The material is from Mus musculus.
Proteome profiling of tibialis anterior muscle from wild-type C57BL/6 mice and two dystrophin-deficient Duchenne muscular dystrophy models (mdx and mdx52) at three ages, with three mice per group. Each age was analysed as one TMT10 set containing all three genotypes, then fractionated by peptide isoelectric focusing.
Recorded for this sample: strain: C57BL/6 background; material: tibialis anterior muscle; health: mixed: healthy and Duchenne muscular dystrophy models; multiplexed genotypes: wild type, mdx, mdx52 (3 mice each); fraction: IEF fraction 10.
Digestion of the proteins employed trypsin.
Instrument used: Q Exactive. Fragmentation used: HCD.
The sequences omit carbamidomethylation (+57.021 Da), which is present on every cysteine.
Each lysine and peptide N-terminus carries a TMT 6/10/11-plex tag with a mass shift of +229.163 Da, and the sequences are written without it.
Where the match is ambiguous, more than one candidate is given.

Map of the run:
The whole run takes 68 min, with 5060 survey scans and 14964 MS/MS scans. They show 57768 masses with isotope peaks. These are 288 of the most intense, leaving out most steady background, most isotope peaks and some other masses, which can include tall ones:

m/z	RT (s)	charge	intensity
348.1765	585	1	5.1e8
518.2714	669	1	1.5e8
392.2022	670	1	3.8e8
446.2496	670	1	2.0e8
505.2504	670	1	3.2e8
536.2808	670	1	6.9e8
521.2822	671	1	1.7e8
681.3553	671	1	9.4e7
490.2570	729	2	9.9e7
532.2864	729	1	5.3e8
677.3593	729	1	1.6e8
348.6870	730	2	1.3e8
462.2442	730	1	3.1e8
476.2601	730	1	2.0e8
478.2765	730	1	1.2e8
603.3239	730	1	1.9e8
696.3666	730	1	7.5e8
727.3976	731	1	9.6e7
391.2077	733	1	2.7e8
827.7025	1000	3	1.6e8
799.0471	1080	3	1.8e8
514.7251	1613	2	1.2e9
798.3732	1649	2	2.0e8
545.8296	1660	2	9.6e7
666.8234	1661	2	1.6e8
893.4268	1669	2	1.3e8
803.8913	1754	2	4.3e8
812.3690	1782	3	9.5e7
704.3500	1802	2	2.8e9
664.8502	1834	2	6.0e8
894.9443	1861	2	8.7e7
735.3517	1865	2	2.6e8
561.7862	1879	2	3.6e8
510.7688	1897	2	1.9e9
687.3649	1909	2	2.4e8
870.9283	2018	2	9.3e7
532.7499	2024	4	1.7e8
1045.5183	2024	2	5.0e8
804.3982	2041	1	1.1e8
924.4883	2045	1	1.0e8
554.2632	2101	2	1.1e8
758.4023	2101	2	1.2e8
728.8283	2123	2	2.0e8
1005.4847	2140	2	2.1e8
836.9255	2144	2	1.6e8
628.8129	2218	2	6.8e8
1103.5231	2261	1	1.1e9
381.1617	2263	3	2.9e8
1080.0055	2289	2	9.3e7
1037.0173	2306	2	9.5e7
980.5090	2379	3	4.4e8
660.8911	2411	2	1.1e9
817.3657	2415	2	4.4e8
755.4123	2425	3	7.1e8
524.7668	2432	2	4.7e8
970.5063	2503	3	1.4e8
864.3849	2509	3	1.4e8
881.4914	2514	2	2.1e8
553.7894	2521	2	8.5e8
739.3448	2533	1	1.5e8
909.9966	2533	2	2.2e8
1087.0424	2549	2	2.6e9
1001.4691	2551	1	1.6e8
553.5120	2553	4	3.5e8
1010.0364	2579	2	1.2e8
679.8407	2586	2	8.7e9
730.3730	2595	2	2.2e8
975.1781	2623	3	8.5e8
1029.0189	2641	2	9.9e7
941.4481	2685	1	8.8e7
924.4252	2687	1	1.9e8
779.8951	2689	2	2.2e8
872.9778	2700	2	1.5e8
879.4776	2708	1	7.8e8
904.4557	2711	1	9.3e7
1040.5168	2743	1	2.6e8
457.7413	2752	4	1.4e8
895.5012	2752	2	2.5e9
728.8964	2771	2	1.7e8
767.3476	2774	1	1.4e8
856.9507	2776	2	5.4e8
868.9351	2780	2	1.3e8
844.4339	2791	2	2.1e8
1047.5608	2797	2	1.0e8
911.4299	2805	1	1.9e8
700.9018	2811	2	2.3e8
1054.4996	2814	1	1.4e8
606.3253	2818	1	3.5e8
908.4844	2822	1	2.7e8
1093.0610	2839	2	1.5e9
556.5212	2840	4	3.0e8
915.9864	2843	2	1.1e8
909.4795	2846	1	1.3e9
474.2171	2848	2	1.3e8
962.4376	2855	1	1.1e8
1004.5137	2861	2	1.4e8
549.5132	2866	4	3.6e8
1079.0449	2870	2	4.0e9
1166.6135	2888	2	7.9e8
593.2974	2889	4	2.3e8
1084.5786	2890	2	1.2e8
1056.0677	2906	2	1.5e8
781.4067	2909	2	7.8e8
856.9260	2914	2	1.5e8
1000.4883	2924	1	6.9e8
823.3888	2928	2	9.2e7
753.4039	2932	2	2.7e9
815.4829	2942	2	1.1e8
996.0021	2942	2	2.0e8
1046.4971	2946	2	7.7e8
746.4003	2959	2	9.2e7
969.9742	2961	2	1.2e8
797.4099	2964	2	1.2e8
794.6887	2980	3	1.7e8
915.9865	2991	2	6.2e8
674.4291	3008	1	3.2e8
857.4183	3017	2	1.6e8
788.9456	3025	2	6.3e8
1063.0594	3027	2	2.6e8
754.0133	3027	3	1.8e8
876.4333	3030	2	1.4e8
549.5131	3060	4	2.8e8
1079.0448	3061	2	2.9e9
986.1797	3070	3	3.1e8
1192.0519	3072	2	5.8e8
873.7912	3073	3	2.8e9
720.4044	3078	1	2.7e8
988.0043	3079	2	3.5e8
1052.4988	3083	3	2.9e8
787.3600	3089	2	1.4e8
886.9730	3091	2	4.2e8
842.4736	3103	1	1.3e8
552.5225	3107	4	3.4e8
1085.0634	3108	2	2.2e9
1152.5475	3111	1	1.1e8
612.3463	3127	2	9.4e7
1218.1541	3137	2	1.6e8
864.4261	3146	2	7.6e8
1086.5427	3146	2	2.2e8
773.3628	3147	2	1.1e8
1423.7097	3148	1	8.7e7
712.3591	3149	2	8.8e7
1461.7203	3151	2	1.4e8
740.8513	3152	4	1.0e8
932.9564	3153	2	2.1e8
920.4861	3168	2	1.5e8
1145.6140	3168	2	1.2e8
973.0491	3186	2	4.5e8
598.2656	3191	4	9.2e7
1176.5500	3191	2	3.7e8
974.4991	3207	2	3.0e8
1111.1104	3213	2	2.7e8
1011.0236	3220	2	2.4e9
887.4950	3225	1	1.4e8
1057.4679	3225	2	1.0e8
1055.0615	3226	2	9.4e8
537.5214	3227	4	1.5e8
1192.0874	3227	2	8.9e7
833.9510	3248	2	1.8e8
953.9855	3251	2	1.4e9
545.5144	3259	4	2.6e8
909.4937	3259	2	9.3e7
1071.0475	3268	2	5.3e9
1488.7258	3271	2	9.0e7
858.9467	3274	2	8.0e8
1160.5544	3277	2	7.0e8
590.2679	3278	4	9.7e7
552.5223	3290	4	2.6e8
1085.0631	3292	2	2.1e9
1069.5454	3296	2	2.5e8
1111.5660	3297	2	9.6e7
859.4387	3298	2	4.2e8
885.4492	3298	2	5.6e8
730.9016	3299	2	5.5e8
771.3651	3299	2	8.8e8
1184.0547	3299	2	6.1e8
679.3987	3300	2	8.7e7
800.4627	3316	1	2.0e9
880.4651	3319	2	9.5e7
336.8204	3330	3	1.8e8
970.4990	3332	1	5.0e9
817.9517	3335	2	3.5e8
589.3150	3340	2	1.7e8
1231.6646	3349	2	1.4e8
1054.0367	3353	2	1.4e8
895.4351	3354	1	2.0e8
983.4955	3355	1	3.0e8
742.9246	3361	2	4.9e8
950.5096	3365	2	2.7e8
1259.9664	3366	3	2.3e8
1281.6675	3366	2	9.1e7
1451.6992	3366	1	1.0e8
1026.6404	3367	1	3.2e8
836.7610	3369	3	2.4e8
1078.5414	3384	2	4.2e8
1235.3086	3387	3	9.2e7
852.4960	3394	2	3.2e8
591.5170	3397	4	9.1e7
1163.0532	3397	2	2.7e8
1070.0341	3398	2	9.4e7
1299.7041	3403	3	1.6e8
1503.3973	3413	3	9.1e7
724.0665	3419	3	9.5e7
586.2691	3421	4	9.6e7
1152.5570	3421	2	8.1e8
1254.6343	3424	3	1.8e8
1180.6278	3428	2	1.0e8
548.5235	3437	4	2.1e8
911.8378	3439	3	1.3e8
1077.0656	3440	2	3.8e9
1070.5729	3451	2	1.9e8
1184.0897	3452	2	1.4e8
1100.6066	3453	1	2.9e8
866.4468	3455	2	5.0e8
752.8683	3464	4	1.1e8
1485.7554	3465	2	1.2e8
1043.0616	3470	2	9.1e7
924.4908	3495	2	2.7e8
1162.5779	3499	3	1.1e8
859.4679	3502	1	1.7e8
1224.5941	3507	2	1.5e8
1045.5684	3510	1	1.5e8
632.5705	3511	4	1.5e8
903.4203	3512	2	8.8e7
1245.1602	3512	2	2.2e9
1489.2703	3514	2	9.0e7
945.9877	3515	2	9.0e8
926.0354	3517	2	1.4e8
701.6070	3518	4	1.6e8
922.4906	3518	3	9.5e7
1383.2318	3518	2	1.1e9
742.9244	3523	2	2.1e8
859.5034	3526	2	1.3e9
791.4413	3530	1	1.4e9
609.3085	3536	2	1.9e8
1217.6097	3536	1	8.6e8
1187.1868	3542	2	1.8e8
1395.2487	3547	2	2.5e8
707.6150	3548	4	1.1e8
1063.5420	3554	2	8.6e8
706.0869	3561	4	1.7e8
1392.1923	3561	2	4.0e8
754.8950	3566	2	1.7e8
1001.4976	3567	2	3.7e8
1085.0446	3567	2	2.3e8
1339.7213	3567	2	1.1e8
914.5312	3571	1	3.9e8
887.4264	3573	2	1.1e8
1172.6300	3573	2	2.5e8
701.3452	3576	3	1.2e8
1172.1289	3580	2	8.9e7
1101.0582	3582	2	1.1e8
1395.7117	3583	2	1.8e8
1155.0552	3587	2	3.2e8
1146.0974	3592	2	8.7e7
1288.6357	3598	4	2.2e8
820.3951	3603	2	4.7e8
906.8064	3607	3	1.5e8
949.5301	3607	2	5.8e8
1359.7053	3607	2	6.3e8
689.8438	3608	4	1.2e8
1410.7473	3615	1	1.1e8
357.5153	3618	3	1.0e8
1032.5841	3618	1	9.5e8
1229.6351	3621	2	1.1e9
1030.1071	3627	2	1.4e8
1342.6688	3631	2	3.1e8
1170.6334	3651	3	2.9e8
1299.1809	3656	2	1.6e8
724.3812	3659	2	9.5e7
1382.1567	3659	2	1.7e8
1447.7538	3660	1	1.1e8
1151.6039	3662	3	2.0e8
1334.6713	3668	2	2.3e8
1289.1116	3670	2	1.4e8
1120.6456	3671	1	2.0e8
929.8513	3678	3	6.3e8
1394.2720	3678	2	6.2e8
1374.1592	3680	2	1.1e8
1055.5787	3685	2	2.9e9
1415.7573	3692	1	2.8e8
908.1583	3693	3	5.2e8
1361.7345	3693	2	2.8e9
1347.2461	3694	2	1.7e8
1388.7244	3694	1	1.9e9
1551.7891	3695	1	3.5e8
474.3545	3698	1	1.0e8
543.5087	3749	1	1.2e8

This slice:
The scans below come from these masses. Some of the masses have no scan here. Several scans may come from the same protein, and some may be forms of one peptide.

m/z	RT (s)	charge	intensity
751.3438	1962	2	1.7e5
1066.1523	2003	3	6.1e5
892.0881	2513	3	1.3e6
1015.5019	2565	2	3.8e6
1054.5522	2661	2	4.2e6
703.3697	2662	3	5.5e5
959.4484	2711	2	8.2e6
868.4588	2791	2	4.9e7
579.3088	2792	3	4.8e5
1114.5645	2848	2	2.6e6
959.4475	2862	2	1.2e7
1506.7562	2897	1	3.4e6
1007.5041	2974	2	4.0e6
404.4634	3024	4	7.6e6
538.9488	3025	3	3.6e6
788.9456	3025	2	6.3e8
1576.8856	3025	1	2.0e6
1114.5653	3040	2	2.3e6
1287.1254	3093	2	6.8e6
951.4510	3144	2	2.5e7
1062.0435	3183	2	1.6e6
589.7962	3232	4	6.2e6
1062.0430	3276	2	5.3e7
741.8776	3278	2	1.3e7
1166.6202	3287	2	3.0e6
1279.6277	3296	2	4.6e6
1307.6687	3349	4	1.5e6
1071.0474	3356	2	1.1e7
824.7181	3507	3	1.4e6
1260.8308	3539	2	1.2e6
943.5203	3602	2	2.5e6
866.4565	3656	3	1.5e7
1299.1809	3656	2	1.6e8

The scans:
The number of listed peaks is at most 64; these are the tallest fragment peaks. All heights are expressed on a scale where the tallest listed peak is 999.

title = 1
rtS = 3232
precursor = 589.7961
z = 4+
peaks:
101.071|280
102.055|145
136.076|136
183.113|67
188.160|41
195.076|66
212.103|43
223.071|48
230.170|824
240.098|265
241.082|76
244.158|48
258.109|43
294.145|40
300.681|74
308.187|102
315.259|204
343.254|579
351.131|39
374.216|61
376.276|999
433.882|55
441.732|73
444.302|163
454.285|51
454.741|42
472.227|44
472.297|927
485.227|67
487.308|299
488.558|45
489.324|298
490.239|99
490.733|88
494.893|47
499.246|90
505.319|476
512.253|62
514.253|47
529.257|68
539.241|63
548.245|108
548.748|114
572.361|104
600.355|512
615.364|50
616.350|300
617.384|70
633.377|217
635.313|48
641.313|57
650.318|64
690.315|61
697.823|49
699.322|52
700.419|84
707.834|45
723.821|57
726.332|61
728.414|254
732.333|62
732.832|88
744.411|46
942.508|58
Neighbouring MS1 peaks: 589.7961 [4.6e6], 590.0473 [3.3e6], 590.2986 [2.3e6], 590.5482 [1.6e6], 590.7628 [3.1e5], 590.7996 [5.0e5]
Shortlist: not identified

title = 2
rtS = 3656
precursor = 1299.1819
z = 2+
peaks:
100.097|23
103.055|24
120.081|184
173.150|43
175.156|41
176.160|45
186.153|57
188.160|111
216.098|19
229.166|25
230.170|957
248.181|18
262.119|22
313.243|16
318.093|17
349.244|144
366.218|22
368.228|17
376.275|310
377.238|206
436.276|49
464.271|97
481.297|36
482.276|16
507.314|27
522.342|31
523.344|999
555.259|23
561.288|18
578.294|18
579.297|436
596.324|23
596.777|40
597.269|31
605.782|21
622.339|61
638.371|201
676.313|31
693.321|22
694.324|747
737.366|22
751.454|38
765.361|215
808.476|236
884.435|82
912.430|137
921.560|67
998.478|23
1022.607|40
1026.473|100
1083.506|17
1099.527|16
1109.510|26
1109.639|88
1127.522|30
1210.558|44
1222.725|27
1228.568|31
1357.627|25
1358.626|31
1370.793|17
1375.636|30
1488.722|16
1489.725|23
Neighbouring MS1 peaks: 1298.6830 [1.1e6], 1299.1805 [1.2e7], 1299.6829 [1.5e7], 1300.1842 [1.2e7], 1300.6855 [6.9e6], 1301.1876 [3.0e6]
Shortlist:
1. FSDDAFNTTFISTIGIDFK (firm)
From: Ras-related protein Rab-10 (Rab10, P61027)
Fragment annotation:
y1	376.275
y2	523.344
y3	638.371
y4	751.454
y5	808.476
y6	921.560
y7	1022.607
y8	1109.639
y9	1222.725
b1	377.238
b2	464.271
b3	579.297
b4	694.324
b5	765.361
b6	912.430
b7	1026.473
b8	1127.522
b9	1228.568
b10	1375.636
b11	1488.722
b3-H2O	561.288
b4-H2O	676.313
b8-H2O	1109.510
b9-H2O	1210.558
b10-H2O	1357.627
a1	349.244
a2	436.276
a5	737.366
a6	884.435
a7	998.478
a8	1099.527
int NT	216.098
int FN	262.119
int SDD	318.093
immonium F	120.081
whole tag	230.170
b10-H2O M+1	1358.626
b11 M+1	1489.725

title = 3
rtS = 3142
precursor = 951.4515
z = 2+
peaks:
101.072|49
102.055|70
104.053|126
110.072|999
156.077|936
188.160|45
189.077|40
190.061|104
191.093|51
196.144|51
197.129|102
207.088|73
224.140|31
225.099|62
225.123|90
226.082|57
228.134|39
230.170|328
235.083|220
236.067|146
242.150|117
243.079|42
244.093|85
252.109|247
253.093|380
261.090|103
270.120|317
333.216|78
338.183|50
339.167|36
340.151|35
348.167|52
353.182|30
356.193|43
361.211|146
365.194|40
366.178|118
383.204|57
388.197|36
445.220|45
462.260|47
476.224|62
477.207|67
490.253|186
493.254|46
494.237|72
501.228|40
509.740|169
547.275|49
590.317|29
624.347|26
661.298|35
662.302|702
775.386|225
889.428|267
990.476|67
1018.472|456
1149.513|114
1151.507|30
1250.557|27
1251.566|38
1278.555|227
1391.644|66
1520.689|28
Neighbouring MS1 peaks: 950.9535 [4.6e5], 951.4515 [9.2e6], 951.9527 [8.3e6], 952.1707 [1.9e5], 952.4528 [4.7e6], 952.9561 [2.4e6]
Shortlist:
1. MEGDLNEMEIQLNH (firm)
From: Myosin-4 (Myh4, Q5SX39) (or a close relative)
Fragment annotation:
y1	156.077
y2	270.120
y3	383.204
y5	624.347
b1	361.211
b2	490.253
b3	547.275
b4	662.302
b5	775.386
b6	889.428
b7	1018.472
b8	1149.513
b9	1278.555
b10	1391.644
y2-H2O	252.109
y2-NH3	253.093
y3-H2O	365.194
y3-NH3	366.178
y4-H2O	493.254
y4-NH3	494.237
a1	333.216
a2	462.260
a7	990.476
a9	1250.557
int NE-H2O	226.082
int LN	228.134
int IQ	242.150
int EM-H2O	243.079
int NE	244.093
int EM	261.090
int QLN	356.193
immonium Q	101.072
immonium E	102.055
immonium M	104.053
immonium H	110.072
whole tag	230.170
a9 M+1	1251.566

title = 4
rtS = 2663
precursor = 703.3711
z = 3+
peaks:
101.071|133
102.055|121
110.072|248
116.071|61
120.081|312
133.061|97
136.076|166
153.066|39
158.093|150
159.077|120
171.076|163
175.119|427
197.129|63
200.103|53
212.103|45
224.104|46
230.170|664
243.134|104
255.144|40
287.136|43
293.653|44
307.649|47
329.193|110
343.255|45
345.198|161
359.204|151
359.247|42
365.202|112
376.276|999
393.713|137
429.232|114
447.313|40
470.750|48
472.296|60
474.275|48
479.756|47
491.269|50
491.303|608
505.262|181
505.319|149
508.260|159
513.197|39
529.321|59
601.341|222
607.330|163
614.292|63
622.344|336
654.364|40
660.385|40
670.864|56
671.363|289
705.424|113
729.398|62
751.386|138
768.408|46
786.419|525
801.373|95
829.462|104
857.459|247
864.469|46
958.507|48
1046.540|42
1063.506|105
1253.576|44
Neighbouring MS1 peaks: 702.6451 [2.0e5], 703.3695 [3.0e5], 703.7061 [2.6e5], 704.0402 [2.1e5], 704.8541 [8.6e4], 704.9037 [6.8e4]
Shortlist:
1. LEEAGGATSAQIEMN[Deamidated]K (firm)
From: Myosin-4 (Myh4, Q5SX39) (or a close relative)
Fragment annotation:
y1	376.276
y2	491.303
y3	622.344
y4	751.386
y5	864.469
b1	343.255
b2	472.296
b3	601.341
b5	729.398
b6	786.419
b7	857.459
b8	958.507
y1-NH3	359.247
y2-NH3	474.275
y7-NH3	1046.540
b4-H2O	654.364
b6-H2O	768.408
a7	829.462
int SAQ	287.136
immonium Q	101.071
immonium E	102.055
whole tag	230.170

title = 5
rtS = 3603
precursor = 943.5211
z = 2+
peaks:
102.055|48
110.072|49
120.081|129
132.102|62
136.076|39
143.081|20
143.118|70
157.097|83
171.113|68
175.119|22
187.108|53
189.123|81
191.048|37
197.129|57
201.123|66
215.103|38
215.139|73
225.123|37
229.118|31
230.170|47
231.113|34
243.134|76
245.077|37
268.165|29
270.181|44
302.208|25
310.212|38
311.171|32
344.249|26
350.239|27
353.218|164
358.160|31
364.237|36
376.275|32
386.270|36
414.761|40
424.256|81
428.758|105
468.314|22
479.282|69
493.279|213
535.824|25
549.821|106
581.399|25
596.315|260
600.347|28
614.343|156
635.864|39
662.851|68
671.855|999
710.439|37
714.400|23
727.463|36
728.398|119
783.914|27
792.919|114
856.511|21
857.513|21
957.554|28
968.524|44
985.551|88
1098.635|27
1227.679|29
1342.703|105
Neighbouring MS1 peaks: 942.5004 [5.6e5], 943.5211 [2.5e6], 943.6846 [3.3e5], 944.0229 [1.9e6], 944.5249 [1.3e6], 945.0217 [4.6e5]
Shortlist:
1. RVLEEELEDLELGL (firm)
From: Partner of Y14 and mago (Pym1, Q8CHP5)
Fragment annotation:
y1	132.102
y2	189.123
y3	302.208
b1	386.270
b4	727.463
b5	856.511
b6	985.551
b7	1098.635
b7++	549.821
b8	1227.679
b8++	614.343
b9	1342.703
b9++	671.855
b10++	728.398
b11++	792.919
y2-H2O	171.113
b2-NH3	468.314
b3-NH3	581.399
b4-NH3	710.439
b6-NH3	968.524
b9-H2O++	662.851
b11-H2O++	783.914
a6	957.554
int DL-CO	201.123
int LE-CO	215.139
int LE-H2O	225.123
int DL	229.118
int LE	243.134
int ED	245.077
int LED	358.160
immonium E	102.055
whole tag	230.170
b5 M+1	857.513

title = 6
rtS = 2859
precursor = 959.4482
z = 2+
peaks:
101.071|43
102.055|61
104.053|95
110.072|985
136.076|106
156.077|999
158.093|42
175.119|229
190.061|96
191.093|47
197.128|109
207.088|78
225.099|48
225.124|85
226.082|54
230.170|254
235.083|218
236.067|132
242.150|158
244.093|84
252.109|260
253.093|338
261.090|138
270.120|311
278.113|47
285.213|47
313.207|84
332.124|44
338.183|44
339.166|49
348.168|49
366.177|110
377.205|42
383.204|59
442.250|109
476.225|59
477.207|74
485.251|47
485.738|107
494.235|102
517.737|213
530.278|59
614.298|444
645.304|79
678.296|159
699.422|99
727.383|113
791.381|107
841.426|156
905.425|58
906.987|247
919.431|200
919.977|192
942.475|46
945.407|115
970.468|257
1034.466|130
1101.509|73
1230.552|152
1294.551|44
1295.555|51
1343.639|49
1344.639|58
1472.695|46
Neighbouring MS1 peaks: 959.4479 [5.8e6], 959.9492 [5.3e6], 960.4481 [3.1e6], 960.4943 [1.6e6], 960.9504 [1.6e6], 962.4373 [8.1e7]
Relative to scan 3, the neutral mass is about 15.99 Da heavier. The peaks in common include scan 3's y1, y2 and y3. Shifted by that mass: scan 3's b1 to 377.205, b4 to 678.296, b5 to 791.381, b6 to 905.425, b7 to 1034.466.
Shortlist:
1. M[Oxidation]EGDLNEMEIQLNH (firm)
From: Myosin-4 (Myh4, Q5SX39) (or a close relative)
Fragment annotation:
y1	156.077
y2	270.120
y3	383.204
b1	377.205
b4	678.296
b5	791.381
b6	905.425
b7	1034.466
b9	1294.551
y2-H2O	252.109
y2-NH3	253.093
y3-NH3	366.177
y4-NH3	494.235
b2-CH4SO	442.250
b4-CH4SO	614.298
b5-CH4SO	727.383
b6-CH4SO	841.426
b7-CH4SO	970.468
b8-CH4SO	1101.509
b9-CH4SO	1230.552
b10-CH4SO	1343.639
immonium Q	101.071
immonium E	102.055
immonium M	104.053
immonium H	110.072
whole tag	230.170
b9 M+1	1295.555
b10-CH4SO M+1	1344.639

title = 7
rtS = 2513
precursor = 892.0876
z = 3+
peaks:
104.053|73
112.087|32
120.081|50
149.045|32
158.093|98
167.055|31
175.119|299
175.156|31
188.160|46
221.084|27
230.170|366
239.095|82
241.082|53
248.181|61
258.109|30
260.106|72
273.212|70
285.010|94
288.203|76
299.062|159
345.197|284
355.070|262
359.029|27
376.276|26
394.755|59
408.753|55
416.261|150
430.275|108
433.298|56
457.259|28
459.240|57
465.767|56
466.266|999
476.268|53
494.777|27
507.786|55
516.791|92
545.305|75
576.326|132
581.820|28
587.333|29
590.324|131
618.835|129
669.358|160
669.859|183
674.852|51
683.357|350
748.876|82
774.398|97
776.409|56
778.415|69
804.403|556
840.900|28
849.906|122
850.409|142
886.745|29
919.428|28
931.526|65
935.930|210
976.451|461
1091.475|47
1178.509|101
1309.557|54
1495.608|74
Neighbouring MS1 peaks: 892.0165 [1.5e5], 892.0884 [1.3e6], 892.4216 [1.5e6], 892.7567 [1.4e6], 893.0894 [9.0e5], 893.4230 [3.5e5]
Shortlist:
1. DNKDTFGEMSDGDMQEQLR (firm)
From: Matrix-remodeling-associated protein 7 (Mxra7, Q9CZH7)
Fragment annotation:
y1	175.119
y2	288.203
y3	416.261
y4	545.305
y6	804.403
y7	919.428
y8	976.451
y9	1091.475
y10	1178.509
y11	1309.557
y13	1495.608
b1	345.197
b2	459.240
b3++	408.753
b4	931.526
b4++	466.266
b5++	516.791
b6++	590.324
b7++	618.835
b8++	683.357
b9++	748.876
b11++	849.906
b13++	935.930
y1-NH3	158.093
b4-H2O++	457.259
b5-H2O++	507.786
b11-H2O++	840.900
int QE	258.109
int MQ	260.106
int NKD	587.333
immonium M	104.053
immonium R-NH3	112.087
immonium F	120.081
whole tag	230.170
b11++ M+1	850.409

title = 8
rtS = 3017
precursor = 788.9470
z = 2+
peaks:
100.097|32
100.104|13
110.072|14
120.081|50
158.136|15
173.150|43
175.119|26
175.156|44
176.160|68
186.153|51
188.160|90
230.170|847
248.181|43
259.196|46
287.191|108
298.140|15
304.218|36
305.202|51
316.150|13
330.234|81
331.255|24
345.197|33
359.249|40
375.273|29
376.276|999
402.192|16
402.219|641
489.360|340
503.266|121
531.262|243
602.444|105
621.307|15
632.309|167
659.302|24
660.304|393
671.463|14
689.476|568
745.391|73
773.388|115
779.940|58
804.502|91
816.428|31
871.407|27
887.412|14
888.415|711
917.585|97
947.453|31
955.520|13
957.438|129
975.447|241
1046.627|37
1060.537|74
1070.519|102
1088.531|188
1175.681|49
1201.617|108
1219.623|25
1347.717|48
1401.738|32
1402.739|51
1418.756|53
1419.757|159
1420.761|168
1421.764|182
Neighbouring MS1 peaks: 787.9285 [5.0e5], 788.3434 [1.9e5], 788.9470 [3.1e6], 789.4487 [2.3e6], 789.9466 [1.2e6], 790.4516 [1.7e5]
Shortlist:
1. GDEELDSLIK (firm)
From: Histone H2A.Z (H2az1, P0C0S6) (or a close relative)
Fragment annotation:
y1	376.276
y2	489.360
y3	602.444
y4	689.476
y5	804.502
y6	917.585
y7	1046.627
y8	1175.681
b1	287.191
b2	402.219
b3	531.262
b4	660.304
b5	773.388
b6	888.415
b7	975.447
b8	1088.531
b9	1201.617
y1-NH3	359.249
y4-H2O	671.463
b7-H2O	957.438
b8-H2O	1070.519
a1	259.196
a3	503.266
a4	632.309
a5	745.391
a7	947.453
a8	1060.537
prec-H2O++	779.940
int LDS-H2O	298.140
int LDS	316.150
whole tag	230.170

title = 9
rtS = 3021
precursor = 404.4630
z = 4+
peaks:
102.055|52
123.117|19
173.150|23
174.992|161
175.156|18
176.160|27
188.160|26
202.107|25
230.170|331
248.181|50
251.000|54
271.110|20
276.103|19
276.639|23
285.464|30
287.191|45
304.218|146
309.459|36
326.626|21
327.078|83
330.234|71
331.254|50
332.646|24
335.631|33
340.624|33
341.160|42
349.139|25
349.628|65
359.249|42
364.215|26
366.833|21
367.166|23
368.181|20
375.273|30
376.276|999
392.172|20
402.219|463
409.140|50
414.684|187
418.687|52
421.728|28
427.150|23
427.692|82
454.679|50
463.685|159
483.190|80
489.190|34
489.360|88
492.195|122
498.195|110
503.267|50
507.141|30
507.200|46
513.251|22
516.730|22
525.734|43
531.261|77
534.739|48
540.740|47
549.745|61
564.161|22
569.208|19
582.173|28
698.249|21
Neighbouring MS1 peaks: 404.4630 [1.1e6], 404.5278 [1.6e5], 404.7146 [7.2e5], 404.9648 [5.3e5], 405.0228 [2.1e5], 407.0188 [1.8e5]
Relative to scan 8, the neutral mass is about 37.94 Da heavier. The peaks in common include that scan's b1, b2, y1 and y2. Shifted by that mass: scan 8's b3 to 569.208, b4 to 698.249.
Shortlist:
1. GDEELDSLIK, carrying a calcium ion in place of two protons (+37.947 Da) at an undetermined site (good)
From: Histone H2A.Z (H2az1, P0C0S6) (or a close relative)
Fragment annotation:
y1	376.276
y2	489.360
b1	287.191
b2	402.219
b3	569.208
b4	698.249
y1-NH3	359.249
immonium E	102.055
whole tag	230.170

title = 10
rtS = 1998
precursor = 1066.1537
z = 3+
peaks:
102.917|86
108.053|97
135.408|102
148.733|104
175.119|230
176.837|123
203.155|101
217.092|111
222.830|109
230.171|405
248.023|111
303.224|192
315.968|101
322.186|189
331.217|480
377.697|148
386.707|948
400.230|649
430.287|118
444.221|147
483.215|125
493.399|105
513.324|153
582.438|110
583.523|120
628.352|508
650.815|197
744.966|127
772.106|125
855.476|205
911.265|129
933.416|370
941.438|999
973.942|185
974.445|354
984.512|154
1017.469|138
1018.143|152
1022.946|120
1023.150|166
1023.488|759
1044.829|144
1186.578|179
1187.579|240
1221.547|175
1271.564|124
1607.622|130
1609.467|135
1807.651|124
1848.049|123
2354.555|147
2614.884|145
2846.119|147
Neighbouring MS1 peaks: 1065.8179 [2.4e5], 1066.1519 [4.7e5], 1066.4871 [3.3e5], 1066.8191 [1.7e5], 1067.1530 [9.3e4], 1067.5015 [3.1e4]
Shortlist:
1. TVM[Oxidation]DGALESDGPNMTEN[Deamidated]GLEDESRPQR via the M+2 peak (tentative)
2. TVM[Oxidation]DGALESDGPN[Deamidated]MTENGLEDESRPQR via the M+2 peak (speculative)
From: RNA-binding protein FXR2 (Fxr2, Q9WVR4), if the peptide is right
Fragment annotation, assuming the first:
y1	175.119
y3	400.230
y5++	322.186
y6++	386.707
y7++	444.221
y10	1186.578
b1	331.217
b2	430.287
y6-H2O++	377.697
b3-CH4SO	513.324
b4-CH4SO	628.352
a1	303.224
whole tag	230.171
y10 M+1	1187.579

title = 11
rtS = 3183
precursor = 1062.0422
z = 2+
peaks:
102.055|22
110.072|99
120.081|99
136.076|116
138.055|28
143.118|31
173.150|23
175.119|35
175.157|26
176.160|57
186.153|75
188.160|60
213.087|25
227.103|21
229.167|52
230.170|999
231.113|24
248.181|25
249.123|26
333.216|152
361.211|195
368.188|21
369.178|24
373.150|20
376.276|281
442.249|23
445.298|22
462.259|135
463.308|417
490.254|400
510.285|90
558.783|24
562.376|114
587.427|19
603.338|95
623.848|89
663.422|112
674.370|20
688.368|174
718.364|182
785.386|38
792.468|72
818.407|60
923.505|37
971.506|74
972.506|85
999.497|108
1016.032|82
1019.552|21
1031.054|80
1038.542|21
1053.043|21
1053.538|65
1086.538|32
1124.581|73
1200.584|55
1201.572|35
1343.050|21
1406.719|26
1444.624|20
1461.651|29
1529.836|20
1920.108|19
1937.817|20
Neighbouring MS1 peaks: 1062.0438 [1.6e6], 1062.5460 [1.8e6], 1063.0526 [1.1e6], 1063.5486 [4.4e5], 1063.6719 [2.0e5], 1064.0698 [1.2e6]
Shortlist:
1. MEIDD[Dehydrated]LASNMETVSK (good)
From: Myosin-4 (Myh4, Q5SX39)
Fragment annotation:
y1	376.276
y2	463.308
y3	562.376
y4	663.422
y5	792.468
y6	923.505
y8	1124.581
b1	361.211
b2	490.254
b3	603.338
b4	718.364
b7	999.497
b8	1086.538
b9	1200.584
y2-H2O	445.298
a1	333.216
a2	462.259
a7	971.506
prec-H2O++	1053.043
prec-NH3++	1053.538
int D[Dehydrated]LAS	369.178
immonium E	102.055
whole tag	230.170
a7 M+1	972.506

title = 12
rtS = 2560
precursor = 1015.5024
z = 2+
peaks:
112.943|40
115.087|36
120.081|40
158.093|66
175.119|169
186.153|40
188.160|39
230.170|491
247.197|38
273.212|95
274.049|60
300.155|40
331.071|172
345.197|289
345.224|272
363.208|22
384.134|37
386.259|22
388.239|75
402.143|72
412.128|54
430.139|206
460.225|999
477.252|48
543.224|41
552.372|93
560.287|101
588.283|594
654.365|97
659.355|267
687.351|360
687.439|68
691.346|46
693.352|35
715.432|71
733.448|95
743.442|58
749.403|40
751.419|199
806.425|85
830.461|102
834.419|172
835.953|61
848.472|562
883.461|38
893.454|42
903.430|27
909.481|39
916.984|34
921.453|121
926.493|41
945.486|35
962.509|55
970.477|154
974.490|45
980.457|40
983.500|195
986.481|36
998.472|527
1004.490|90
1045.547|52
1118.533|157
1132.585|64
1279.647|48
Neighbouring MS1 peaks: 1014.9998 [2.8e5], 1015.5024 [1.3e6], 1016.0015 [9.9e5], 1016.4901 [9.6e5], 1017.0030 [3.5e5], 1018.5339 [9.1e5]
Shortlist:
1. DDQVFSM[Oxidation]NPPKYD (firm)
From: Myosin-4 (Myh4, Q5SX39)
Fragment annotation:
y3	654.365
y4	751.419
y5	848.472
y6	962.509
b1	345.197
b2	460.225
b3	588.283
b4	687.351
b5	834.419
b6	921.453
y5-H2O	830.461
y6-NH3	945.486
y7-CH4SO	1045.547
y8-CH4SO	1132.585
y9-CH4SO	1279.647
b7-CH4SO	1004.490
b8-CH4SO	1118.533
a3	560.287
a4	659.355
a5	806.425
a6	893.454
prec-CH4SO++	983.500
int PPK	552.372
int PPKY	715.432
immonium F	120.081
whole tag	230.170

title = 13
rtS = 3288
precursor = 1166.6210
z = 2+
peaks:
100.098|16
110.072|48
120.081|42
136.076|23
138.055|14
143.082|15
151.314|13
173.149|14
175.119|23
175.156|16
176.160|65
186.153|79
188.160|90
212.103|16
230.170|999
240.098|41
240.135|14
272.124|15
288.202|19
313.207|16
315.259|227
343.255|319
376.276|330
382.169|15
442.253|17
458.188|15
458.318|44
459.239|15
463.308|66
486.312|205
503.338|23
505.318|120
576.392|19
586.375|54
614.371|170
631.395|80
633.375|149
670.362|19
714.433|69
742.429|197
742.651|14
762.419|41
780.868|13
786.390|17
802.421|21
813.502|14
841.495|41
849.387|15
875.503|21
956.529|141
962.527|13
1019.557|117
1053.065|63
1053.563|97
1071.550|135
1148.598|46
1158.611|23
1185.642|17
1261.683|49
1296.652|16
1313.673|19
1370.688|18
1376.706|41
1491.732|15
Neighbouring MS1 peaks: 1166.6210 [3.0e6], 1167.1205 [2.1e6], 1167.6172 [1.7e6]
Shortlist:
1. LE[Methyl]QQVDDLEGSLEQEK (good)
From: Myosin-4 (Myh4, Q5SX39) (or a close relative)
Fragment annotation:
y1	376.276
y2	505.318
y3	633.375
y4	762.419
y5	875.503
y6	962.527
y7	1019.557
y8	1148.598
y9	1261.683
y10	1376.706
y11	1491.732
b1	343.255
b2	486.312
b3	614.371
b4	742.429
b5	841.495
b6	956.529
b7	1071.550
b9	1313.673
b10	1370.688
b9-NH3	1296.652
a1	315.259
a2	458.318
a3	586.375
a4	714.433
a5	813.502
int E[Methyl]Q	272.124
int QVDD	458.188
whole tag	230.170

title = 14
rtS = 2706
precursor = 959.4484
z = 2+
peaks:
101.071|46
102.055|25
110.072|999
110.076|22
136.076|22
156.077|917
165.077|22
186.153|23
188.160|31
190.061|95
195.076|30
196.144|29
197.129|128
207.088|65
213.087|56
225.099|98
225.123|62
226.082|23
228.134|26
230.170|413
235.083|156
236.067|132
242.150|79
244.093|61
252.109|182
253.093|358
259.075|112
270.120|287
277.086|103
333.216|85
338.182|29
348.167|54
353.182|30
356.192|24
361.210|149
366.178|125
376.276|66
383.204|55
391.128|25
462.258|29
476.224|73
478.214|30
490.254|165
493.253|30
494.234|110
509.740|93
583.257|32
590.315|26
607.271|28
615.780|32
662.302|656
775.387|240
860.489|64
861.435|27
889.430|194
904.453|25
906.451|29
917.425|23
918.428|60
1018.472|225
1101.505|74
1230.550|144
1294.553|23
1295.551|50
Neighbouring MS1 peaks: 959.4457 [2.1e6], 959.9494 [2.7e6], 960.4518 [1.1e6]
The same precursor as scan 6, but 3 min earlier. A modification may sit on another residue here, which would move the fragments between the two sites. Recurring here: scan 6's b9, y1, y2 and y3.
Shortlist:
1. MEGDLNEM[Oxidation]EIQLNH (firm)
From: Myosin-4 (Myh4, Q5SX39) (or a close relative)
Fragment annotation:
y1	156.077
y2	270.120
y3	383.204
b1	361.210
b2	490.254
b4	662.302
b5	775.387
b6	889.430
b7	1018.472
b9	1294.553
y2-H2O	252.109
y2-NH3	253.093
y3-NH3	366.178
y4-H2O	493.253
y4-NH3	494.234
b8-CH4SO	1101.505
b9-CH4SO	1230.550
a1	333.216
a2	462.258
a6	861.435
int NE-H2O	226.082
int LN	228.134
int IQ	242.150
int NE	244.093
int EM[Oxidation]-H2O	259.075
int EM[Oxidation]	277.086
int QLN	356.192
int NEM[Oxidation]	391.128
immonium Q	101.071
immonium E	102.055
immonium H	110.072
whole tag	230.170

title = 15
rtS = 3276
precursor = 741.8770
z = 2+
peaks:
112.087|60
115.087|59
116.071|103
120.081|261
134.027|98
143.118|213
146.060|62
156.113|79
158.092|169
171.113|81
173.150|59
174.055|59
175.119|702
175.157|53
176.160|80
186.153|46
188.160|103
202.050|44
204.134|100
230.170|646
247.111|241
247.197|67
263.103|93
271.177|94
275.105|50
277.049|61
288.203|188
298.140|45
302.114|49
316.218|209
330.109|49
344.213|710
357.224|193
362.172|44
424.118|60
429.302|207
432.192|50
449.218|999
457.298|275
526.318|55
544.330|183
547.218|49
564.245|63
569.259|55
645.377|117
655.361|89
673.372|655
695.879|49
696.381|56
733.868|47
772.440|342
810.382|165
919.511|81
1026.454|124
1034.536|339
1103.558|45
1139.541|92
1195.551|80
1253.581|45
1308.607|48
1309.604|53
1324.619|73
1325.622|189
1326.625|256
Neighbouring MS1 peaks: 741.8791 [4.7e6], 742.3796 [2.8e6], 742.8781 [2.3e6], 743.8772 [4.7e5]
Shortlist: none found

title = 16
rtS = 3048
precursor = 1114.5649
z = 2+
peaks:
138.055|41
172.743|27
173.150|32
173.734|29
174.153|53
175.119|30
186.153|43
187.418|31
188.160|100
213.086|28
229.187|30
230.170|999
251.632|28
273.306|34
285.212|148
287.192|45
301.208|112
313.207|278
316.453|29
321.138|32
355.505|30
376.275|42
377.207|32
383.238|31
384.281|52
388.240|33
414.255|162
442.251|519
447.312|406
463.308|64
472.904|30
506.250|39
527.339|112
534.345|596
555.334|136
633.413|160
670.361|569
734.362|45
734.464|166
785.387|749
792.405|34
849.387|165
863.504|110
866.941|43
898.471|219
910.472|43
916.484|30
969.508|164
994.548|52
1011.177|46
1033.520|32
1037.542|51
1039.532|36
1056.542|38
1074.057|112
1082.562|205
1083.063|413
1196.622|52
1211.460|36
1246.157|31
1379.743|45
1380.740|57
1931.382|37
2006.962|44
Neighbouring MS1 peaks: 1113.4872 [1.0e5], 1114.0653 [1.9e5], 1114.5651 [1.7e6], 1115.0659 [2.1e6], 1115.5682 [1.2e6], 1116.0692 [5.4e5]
Shortlist:
1. M[Oxidation]EIDDLASNMETVSKA (firm)
From: Myosin-4 (Myh4, Q5SX39)
Fragment annotation:
y2	447.312
y3	534.345
y4	633.413
y5	734.464
y6	863.504
y7	994.548
y11	1379.743
b1	377.207
b2	506.250
b4	734.362
b5	849.387
b2-CH4SO	442.251
b3-CH4SO	555.334
b4-CH4SO	670.361
b5-CH4SO	785.387
b6-CH4SO	898.471
b7-CH4SO	969.508
b8-CH4SO	1056.542
prec-CH4SO++	1082.562
whole tag	230.170
prec-CH4SO++ M+1	1083.063
y11 M+1	1380.740

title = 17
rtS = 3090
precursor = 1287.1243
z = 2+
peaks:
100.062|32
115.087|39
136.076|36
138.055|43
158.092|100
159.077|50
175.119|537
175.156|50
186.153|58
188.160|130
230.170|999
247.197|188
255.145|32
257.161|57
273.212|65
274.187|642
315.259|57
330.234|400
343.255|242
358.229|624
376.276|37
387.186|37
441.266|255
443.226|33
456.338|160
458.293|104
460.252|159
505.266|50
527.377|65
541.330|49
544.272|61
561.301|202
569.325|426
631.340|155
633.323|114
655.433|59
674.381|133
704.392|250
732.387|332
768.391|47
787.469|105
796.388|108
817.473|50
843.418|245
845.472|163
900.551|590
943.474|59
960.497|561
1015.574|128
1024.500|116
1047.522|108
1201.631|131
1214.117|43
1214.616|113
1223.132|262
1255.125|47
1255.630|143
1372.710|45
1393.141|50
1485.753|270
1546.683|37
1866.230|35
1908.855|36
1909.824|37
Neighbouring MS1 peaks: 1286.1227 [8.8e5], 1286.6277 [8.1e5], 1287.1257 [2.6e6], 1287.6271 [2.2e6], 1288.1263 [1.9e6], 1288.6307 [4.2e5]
Shortlist:
1. QM[Oxidation]QYLDSM[Oxidation]NGEDLLLTGEVR (firm)
From: Ubiquinol-cytochrome c reductase complex assembly factor 1 (Uqcc1, Q9CWU6)
Fragment annotation:
y1	175.119
y2	274.187
y4	460.252
y5	561.301
y6	674.381
y7	787.469
y8	900.551
y9	1015.574
y11	1201.631
b1	358.229
b2	505.266
b3	633.323
b4	796.388
b6	1024.500
y1-NH3	158.092
y2-NH3	257.161
y4-NH3	443.226
y5-NH3	544.272
y14-CH4SO	1485.753
b2-CH4SO	441.266
b3-CH4SO	569.325
b4-CH4SO	732.387
b5-CH4SO	845.472
b6-CH4SO	960.497
a1	330.234
a4	768.391
prec-CH4SO++	1255.125
int TG	159.077
int TGEV	387.186
immonium Y	136.076
whole tag	230.170

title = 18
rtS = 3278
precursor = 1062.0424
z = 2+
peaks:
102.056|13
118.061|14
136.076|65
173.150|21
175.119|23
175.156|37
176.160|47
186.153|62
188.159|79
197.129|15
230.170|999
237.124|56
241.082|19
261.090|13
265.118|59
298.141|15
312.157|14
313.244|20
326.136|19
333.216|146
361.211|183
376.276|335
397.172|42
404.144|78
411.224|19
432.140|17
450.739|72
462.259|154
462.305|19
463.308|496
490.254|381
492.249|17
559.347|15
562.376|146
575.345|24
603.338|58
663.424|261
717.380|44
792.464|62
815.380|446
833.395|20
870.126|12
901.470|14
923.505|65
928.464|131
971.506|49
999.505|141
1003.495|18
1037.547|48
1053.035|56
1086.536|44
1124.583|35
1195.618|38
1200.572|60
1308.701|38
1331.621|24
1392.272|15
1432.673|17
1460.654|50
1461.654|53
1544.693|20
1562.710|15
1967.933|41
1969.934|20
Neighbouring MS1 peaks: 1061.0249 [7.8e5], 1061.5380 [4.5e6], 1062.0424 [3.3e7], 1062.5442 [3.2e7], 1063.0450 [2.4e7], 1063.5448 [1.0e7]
Shortlist:
1. MEID[Dehydrated]DLASNMETVSK (tentative)
2. MEIDD[Dehydrated]LASNMETVSK (tentative)
These differ only in where the modification sits.
From: Myosin-4 (Myh4, Q5SX39)
Fragment annotation, assuming the first:
y1	376.276
y2	463.308
y3	562.376
y4	663.424
y5	792.464
y6	923.505
y7	1037.547
y8	1124.583
y9	1195.618
y10	1308.701
b1	361.211
b2	490.254
b3	603.338
b5	815.380
b6	928.464
b7	999.505
b8	1086.536
b9	1200.572
b10	1331.621
b11	1460.654
b12-NH3	1544.693
a1	333.216
a2	462.259
a3	575.345
a7	971.506
a11	1432.673
prec-H2O++	1053.035
int ME	261.090
int ID[Dehydrated]D	326.136
int D[Dehydrated]DLA	397.172
immonium E	102.056
whole tag	230.170
b11 M+1	1461.654

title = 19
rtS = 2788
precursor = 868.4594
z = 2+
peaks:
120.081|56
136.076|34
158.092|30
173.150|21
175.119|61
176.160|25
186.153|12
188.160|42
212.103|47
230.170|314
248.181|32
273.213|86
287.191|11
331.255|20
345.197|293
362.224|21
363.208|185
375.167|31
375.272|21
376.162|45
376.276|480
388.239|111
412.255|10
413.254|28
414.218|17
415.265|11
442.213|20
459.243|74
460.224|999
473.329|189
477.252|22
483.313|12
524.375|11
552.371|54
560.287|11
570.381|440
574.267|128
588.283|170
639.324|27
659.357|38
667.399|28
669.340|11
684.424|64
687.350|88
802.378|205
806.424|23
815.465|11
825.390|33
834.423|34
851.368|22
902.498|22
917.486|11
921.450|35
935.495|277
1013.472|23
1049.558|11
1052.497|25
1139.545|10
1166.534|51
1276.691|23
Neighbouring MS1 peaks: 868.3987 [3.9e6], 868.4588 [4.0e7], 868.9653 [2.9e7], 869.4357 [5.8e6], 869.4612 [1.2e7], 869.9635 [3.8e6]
Compared with scan 12, the neutral mass is about 294.09 Da lighter. The peaks in common include that scan's b1, b2, b3, b4, b5 and b6.
Shortlist:
1. DDQVFSMNPPK (firm)
From: Myosin-4 (Myh4, Q5SX39)
Fragment annotation:
y1	376.276
y2	473.329
y3	570.381
y4	684.424
y5	815.465
y6	902.498
y7	1049.558
y9	1276.691
b1	345.197
b2	460.224
b3	588.283
b4	687.350
b5	834.423
b6	921.450
b7	1052.497
b8	1166.534
y3-H2O	552.371
y4-NH3	667.399
b2-H2O	442.213
b4-H2O	669.340
a3	560.287
a4	659.357
a5	806.424
int NP	212.103
immonium F	120.081
whole tag	230.170

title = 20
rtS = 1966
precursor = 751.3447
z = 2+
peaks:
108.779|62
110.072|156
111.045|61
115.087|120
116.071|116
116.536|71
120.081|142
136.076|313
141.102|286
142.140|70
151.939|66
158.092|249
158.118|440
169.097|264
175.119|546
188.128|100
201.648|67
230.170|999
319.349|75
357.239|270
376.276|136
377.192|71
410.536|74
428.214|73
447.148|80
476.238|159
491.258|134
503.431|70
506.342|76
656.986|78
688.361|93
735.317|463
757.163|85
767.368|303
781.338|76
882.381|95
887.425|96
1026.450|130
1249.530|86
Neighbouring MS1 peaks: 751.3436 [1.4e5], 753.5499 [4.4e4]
Shortlist:
1. MDGSDFESTGAR (good)
From: Inhibitor of growth protein 5 (Ing5, Q9D8Y8)
Fragment annotation:
y1	175.119
y5	491.258
y7	767.368
y10	1026.450
b2	476.238
b5	735.317
b6	882.381
y1-NH3	158.092
immonium F	120.081
whole tag	230.170

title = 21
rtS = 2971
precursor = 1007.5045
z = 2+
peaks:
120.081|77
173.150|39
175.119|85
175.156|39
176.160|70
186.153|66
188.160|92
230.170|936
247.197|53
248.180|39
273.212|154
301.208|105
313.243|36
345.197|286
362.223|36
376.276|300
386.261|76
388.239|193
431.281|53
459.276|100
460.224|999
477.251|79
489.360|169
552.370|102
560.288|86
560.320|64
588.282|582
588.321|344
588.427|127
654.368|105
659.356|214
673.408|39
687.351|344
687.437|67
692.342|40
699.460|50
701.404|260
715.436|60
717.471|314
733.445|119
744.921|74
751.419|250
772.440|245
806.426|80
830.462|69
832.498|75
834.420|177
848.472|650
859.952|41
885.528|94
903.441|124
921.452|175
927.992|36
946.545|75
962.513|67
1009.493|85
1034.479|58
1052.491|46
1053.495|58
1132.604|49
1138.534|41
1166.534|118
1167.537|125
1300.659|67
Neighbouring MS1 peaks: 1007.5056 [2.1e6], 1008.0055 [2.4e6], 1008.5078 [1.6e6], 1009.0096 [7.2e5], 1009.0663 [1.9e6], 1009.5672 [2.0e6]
Relative to scan 12, this peptide measures about 16.00 Da lighter. Recurring here: that scan's b3, b4, b5, b6, y3, y4, y5 and y6.
Shortlist:
1. DDQVFSMNPPKYD (firm)
From: Myosin-4 (Myh4, Q5SX39)
Fragment annotation:
y3	654.368
y4	751.419
y5	848.472
y6	962.513
b1	345.197
b2	460.224
b3	588.282
b4	687.351
b5	834.420
b6	921.452
b7	1052.491
b8	1166.534
y5-H2O	830.462
b6-H2O	903.441
b7-H2O	1034.479
a3	560.288
a4	659.356
a5	806.426
a8	1138.534
int PPK	552.370
int PPKY	715.436
immonium F	120.081
whole tag	230.170
b7 M+1	1053.495
b8 M+1	1167.537

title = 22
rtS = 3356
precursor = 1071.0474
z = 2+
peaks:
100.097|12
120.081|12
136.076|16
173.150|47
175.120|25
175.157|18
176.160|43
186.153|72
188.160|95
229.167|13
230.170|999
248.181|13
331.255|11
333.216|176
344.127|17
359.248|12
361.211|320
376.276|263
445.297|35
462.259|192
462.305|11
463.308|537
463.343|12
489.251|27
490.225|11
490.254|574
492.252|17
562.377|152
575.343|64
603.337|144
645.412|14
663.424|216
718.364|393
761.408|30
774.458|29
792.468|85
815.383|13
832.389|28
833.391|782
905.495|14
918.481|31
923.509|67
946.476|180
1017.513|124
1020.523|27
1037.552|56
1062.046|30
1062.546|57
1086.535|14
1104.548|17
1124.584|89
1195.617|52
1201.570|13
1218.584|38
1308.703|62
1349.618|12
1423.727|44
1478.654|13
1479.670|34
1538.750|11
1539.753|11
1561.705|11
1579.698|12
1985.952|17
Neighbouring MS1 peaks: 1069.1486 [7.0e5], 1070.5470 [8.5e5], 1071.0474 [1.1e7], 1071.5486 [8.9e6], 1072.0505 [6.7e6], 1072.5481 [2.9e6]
Against scan 11, this peptide measures about 18.01 Da heavier. Shared peaks include scan 11's b4, y1, y2, y3, y4, y5, y6 and y8. Shifted by that mass: that scan's b7 to 1017.513, b8 to 1104.548, b9 to 1218.584.
Shortlist:
1. MEIDDLASNMETVSK (firm)
From: Myosin-4 (Myh4, Q5SX39)
Fragment annotation:
y1	376.276
y2	463.308
y3	562.377
y4	663.424
y5	792.468
y6	923.509
y7	1037.552
y8	1124.584
y9	1195.617
y10	1308.703
y11	1423.727
y12	1538.750
b1	361.211
b2	490.254
b3	603.337
b4	718.364
b5	833.391
b6	946.476
b7	1017.513
b8	1104.548
b9	1218.584
b10	1349.618
y1-NH3	359.248
y2-H2O	445.297
y4-H2O	645.412
y5-H2O	774.458
y6-H2O	905.495
y7-NH3	1020.523
b5-H2O	815.383
b8-H2O	1086.535
b9-NH3	1201.570
b12-H2O	1561.705
a1	333.216
a2	462.259
a3	575.343
a6	918.481
prec-H2O++	1062.046
whole tag	230.170
prec-H2O++ M+1	1062.546
y12 M+1	1539.753

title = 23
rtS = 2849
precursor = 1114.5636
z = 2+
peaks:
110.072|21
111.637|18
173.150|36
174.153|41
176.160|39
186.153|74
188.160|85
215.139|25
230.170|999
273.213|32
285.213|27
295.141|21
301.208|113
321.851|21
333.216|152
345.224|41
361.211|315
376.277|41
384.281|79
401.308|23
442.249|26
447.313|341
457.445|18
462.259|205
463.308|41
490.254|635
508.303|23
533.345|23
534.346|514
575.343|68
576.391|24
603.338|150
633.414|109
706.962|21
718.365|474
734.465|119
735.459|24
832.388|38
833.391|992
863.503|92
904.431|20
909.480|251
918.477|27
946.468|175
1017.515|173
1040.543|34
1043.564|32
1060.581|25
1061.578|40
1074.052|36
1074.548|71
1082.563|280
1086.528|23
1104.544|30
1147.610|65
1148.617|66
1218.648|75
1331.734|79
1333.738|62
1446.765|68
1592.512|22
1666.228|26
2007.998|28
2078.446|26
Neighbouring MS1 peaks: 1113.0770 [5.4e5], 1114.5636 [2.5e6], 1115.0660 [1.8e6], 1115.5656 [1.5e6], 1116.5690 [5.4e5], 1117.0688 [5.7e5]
Same precursor as scan 16, but 3 min earlier. A modification may sit on another residue here, which would move the fragments between the two sites. The peaks in common include that scan's y2, y3, y4, y5 and y6.
Shortlist:
1. MEIDDLASNM[Oxidation]ETVSKA (firm)
From: Myosin-4 (Myh4, Q5SX39)
Fragment annotation:
y2	447.313
y3	534.346
y4	633.414
y5	734.465
y6	863.503
b1	361.211
b2	490.254
b3	603.338
b4	718.365
b5	833.391
b6	946.468
b7	1017.515
b8	1104.544
y8-CH4SO	1060.581
y9-CH4SO	1147.610
y10-CH4SO	1218.648
y11-CH4SO	1331.734
y12-CH4SO	1446.765
b8-H2O	1086.528
a1	333.216
a2	462.259
a3	575.343
a6	918.477
prec-CH4SO++	1082.563
whole tag	230.170
y9-CH4SO M+1	1148.617

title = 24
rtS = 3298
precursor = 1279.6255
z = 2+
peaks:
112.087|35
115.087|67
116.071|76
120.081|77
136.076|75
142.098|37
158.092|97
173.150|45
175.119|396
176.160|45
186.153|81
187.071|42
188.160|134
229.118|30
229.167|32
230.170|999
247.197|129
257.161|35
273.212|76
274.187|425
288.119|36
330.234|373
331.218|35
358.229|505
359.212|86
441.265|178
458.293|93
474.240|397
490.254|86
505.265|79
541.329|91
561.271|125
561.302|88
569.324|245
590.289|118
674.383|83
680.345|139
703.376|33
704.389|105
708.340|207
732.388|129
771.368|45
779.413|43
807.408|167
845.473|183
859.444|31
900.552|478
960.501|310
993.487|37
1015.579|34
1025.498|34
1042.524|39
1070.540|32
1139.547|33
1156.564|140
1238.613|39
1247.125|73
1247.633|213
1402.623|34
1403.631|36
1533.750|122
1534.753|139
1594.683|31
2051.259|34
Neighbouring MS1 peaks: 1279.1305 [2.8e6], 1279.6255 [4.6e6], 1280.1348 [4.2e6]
Shortlist:
1. QM[Oxidation]QYLDSMNGEDLLLTGEVR via the M+1 peak (tentative)
2. QM[Oxidation]QYLDSMN[Deamidated]GEDLLLTGEVR (speculative)
3. QM[Oxidation]Q[Deamidated]YLDSMNGEDLLLTGEVR (speculative)
Deamidation and a 13C precursor both add about 1 Da.
From: Ubiquinol-cytochrome c reductase complex assembly factor 1 (Uqcc1, Q9CWU6)
Fragment annotation, assuming the first:
y1	175.119
y2	274.187
y5	561.302
y6	674.383
y8	900.552
y9	1015.579
y14	1533.750
b1	358.229
b2	505.265
y1-NH3	158.092
y2-NH3	257.161
b2-CH4SO	441.265
b3-CH4SO	569.324
b4-CH4SO	732.388
b5-CH4SO	845.473
b6-CH4SO	960.501
a1	330.234
prec-CH4SO++	1247.125
int TGE	288.119
immonium R-NH3	112.087
immonium Y	136.076
whole tag	230.170
prec-CH4SO++ M+1	1247.633
y14 M+1	1534.753

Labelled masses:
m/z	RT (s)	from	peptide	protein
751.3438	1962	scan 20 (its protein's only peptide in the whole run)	MDGSDFESTGAR	Ing5 (rests on one peptide)
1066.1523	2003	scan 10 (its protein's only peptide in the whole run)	TVM[Oxidation]DGALESDGPNMTEN[Deamidated]GLEDESRPQR via the M+2 peak (uncertain)	Fxr2, if the peptide is right (rests on one peptide)
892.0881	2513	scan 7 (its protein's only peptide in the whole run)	DNKDTFGEMSDGDMQEQLR	Mxra7 (rests on one peptide)
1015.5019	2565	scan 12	DDQVFSM[Oxidation]NPPKYD	Myh4
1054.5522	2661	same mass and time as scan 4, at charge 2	LEEAGGATSAQIEMN[Deamidated]K	Myh4 (or a close relative)
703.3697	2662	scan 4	LEEAGGATSAQIEMN[Deamidated]K	Myh4 (or a close relative)
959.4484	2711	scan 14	MEGDLNEM[Oxidation]EIQLNH	Myh4 (or a close relative)
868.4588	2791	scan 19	DDQVFSMNPPK	Myh4
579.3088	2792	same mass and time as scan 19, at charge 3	DDQVFSMNPPK	Myh4
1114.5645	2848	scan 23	MEIDDLASNM[Oxidation]ETVSKA	Myh4
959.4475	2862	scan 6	M[Oxidation]EGDLNEMEIQLNH	Myh4 (or a close relative)
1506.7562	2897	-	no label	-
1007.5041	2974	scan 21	DDQVFSMNPPKYD	Myh4
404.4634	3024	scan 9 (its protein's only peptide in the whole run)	GDEELDSLIK + a calcium ion in place of two protons (+37.947 Da) (site open)	H2az1 (or a close relative) (rests on one peptide)
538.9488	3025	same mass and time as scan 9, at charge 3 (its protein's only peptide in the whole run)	GDEELDSLIK + a calcium ion in place of two protons (+37.947 Da) (site open)	H2az1 (or a close relative) (rests on one peptide)
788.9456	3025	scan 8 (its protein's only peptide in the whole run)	GDEELDSLIK	H2az1 (or a close relative) (rests on one peptide)
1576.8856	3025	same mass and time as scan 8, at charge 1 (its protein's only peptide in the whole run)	GDEELDSLIK	H2az1 (or a close relative) (rests on one peptide)
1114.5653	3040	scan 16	M[Oxidation]EIDDLASNMETVSKA	Myh4
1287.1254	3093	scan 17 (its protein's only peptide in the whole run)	QM[Oxidation]QYLDSM[Oxidation]NGEDLLLTGEVR	Uqcc1 (rests on one peptide)
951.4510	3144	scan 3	MEGDLNEMEIQLNH	Myh4 (or a close relative)
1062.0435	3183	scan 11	MEIDD[Dehydrated]LASNMETVSK	Myh4
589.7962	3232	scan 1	no label	-
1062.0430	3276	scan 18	MEID[Dehydrated]DLASNMETVSK (site uncertain)	Myh4
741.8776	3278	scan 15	no label	-
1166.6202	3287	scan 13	LE[Methyl]QQVDDLEGSLEQEK	Myh4 (or a close relative)
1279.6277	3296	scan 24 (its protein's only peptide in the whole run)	QM[Oxidation]QYLDSMNGEDLLLTGEVR via the M+1 peak (uncertain)	Uqcc1 (rests on one peptide)
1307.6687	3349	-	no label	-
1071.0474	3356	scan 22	MEIDDLASNMETVSK	Myh4
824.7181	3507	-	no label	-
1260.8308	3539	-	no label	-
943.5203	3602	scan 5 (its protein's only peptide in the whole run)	RVLEEELEDLELGL	Pym1 (rests on one peptide)
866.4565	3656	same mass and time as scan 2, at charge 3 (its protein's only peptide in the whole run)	FSDDAFNTTFISTIGIDFK	Rab10 (rests on one peptide)
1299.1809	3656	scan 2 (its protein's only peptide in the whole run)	FSDDAFNTTFISTIGIDFK	Rab10 (rests on one peptide)

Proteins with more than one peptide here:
- Scans 3, 4, 6, 11, 12, 13, 14, 16, 18, 19, 21, 22 and 23: 7 peptides of Myosin-4 (Myh4, Q5SX39). These scans cover residues 74-86, 1031-1046, 1154-1169, 1230-1245 and 1622-1635 of its 1939 residues. 3 of the peptides could also come from a close relative.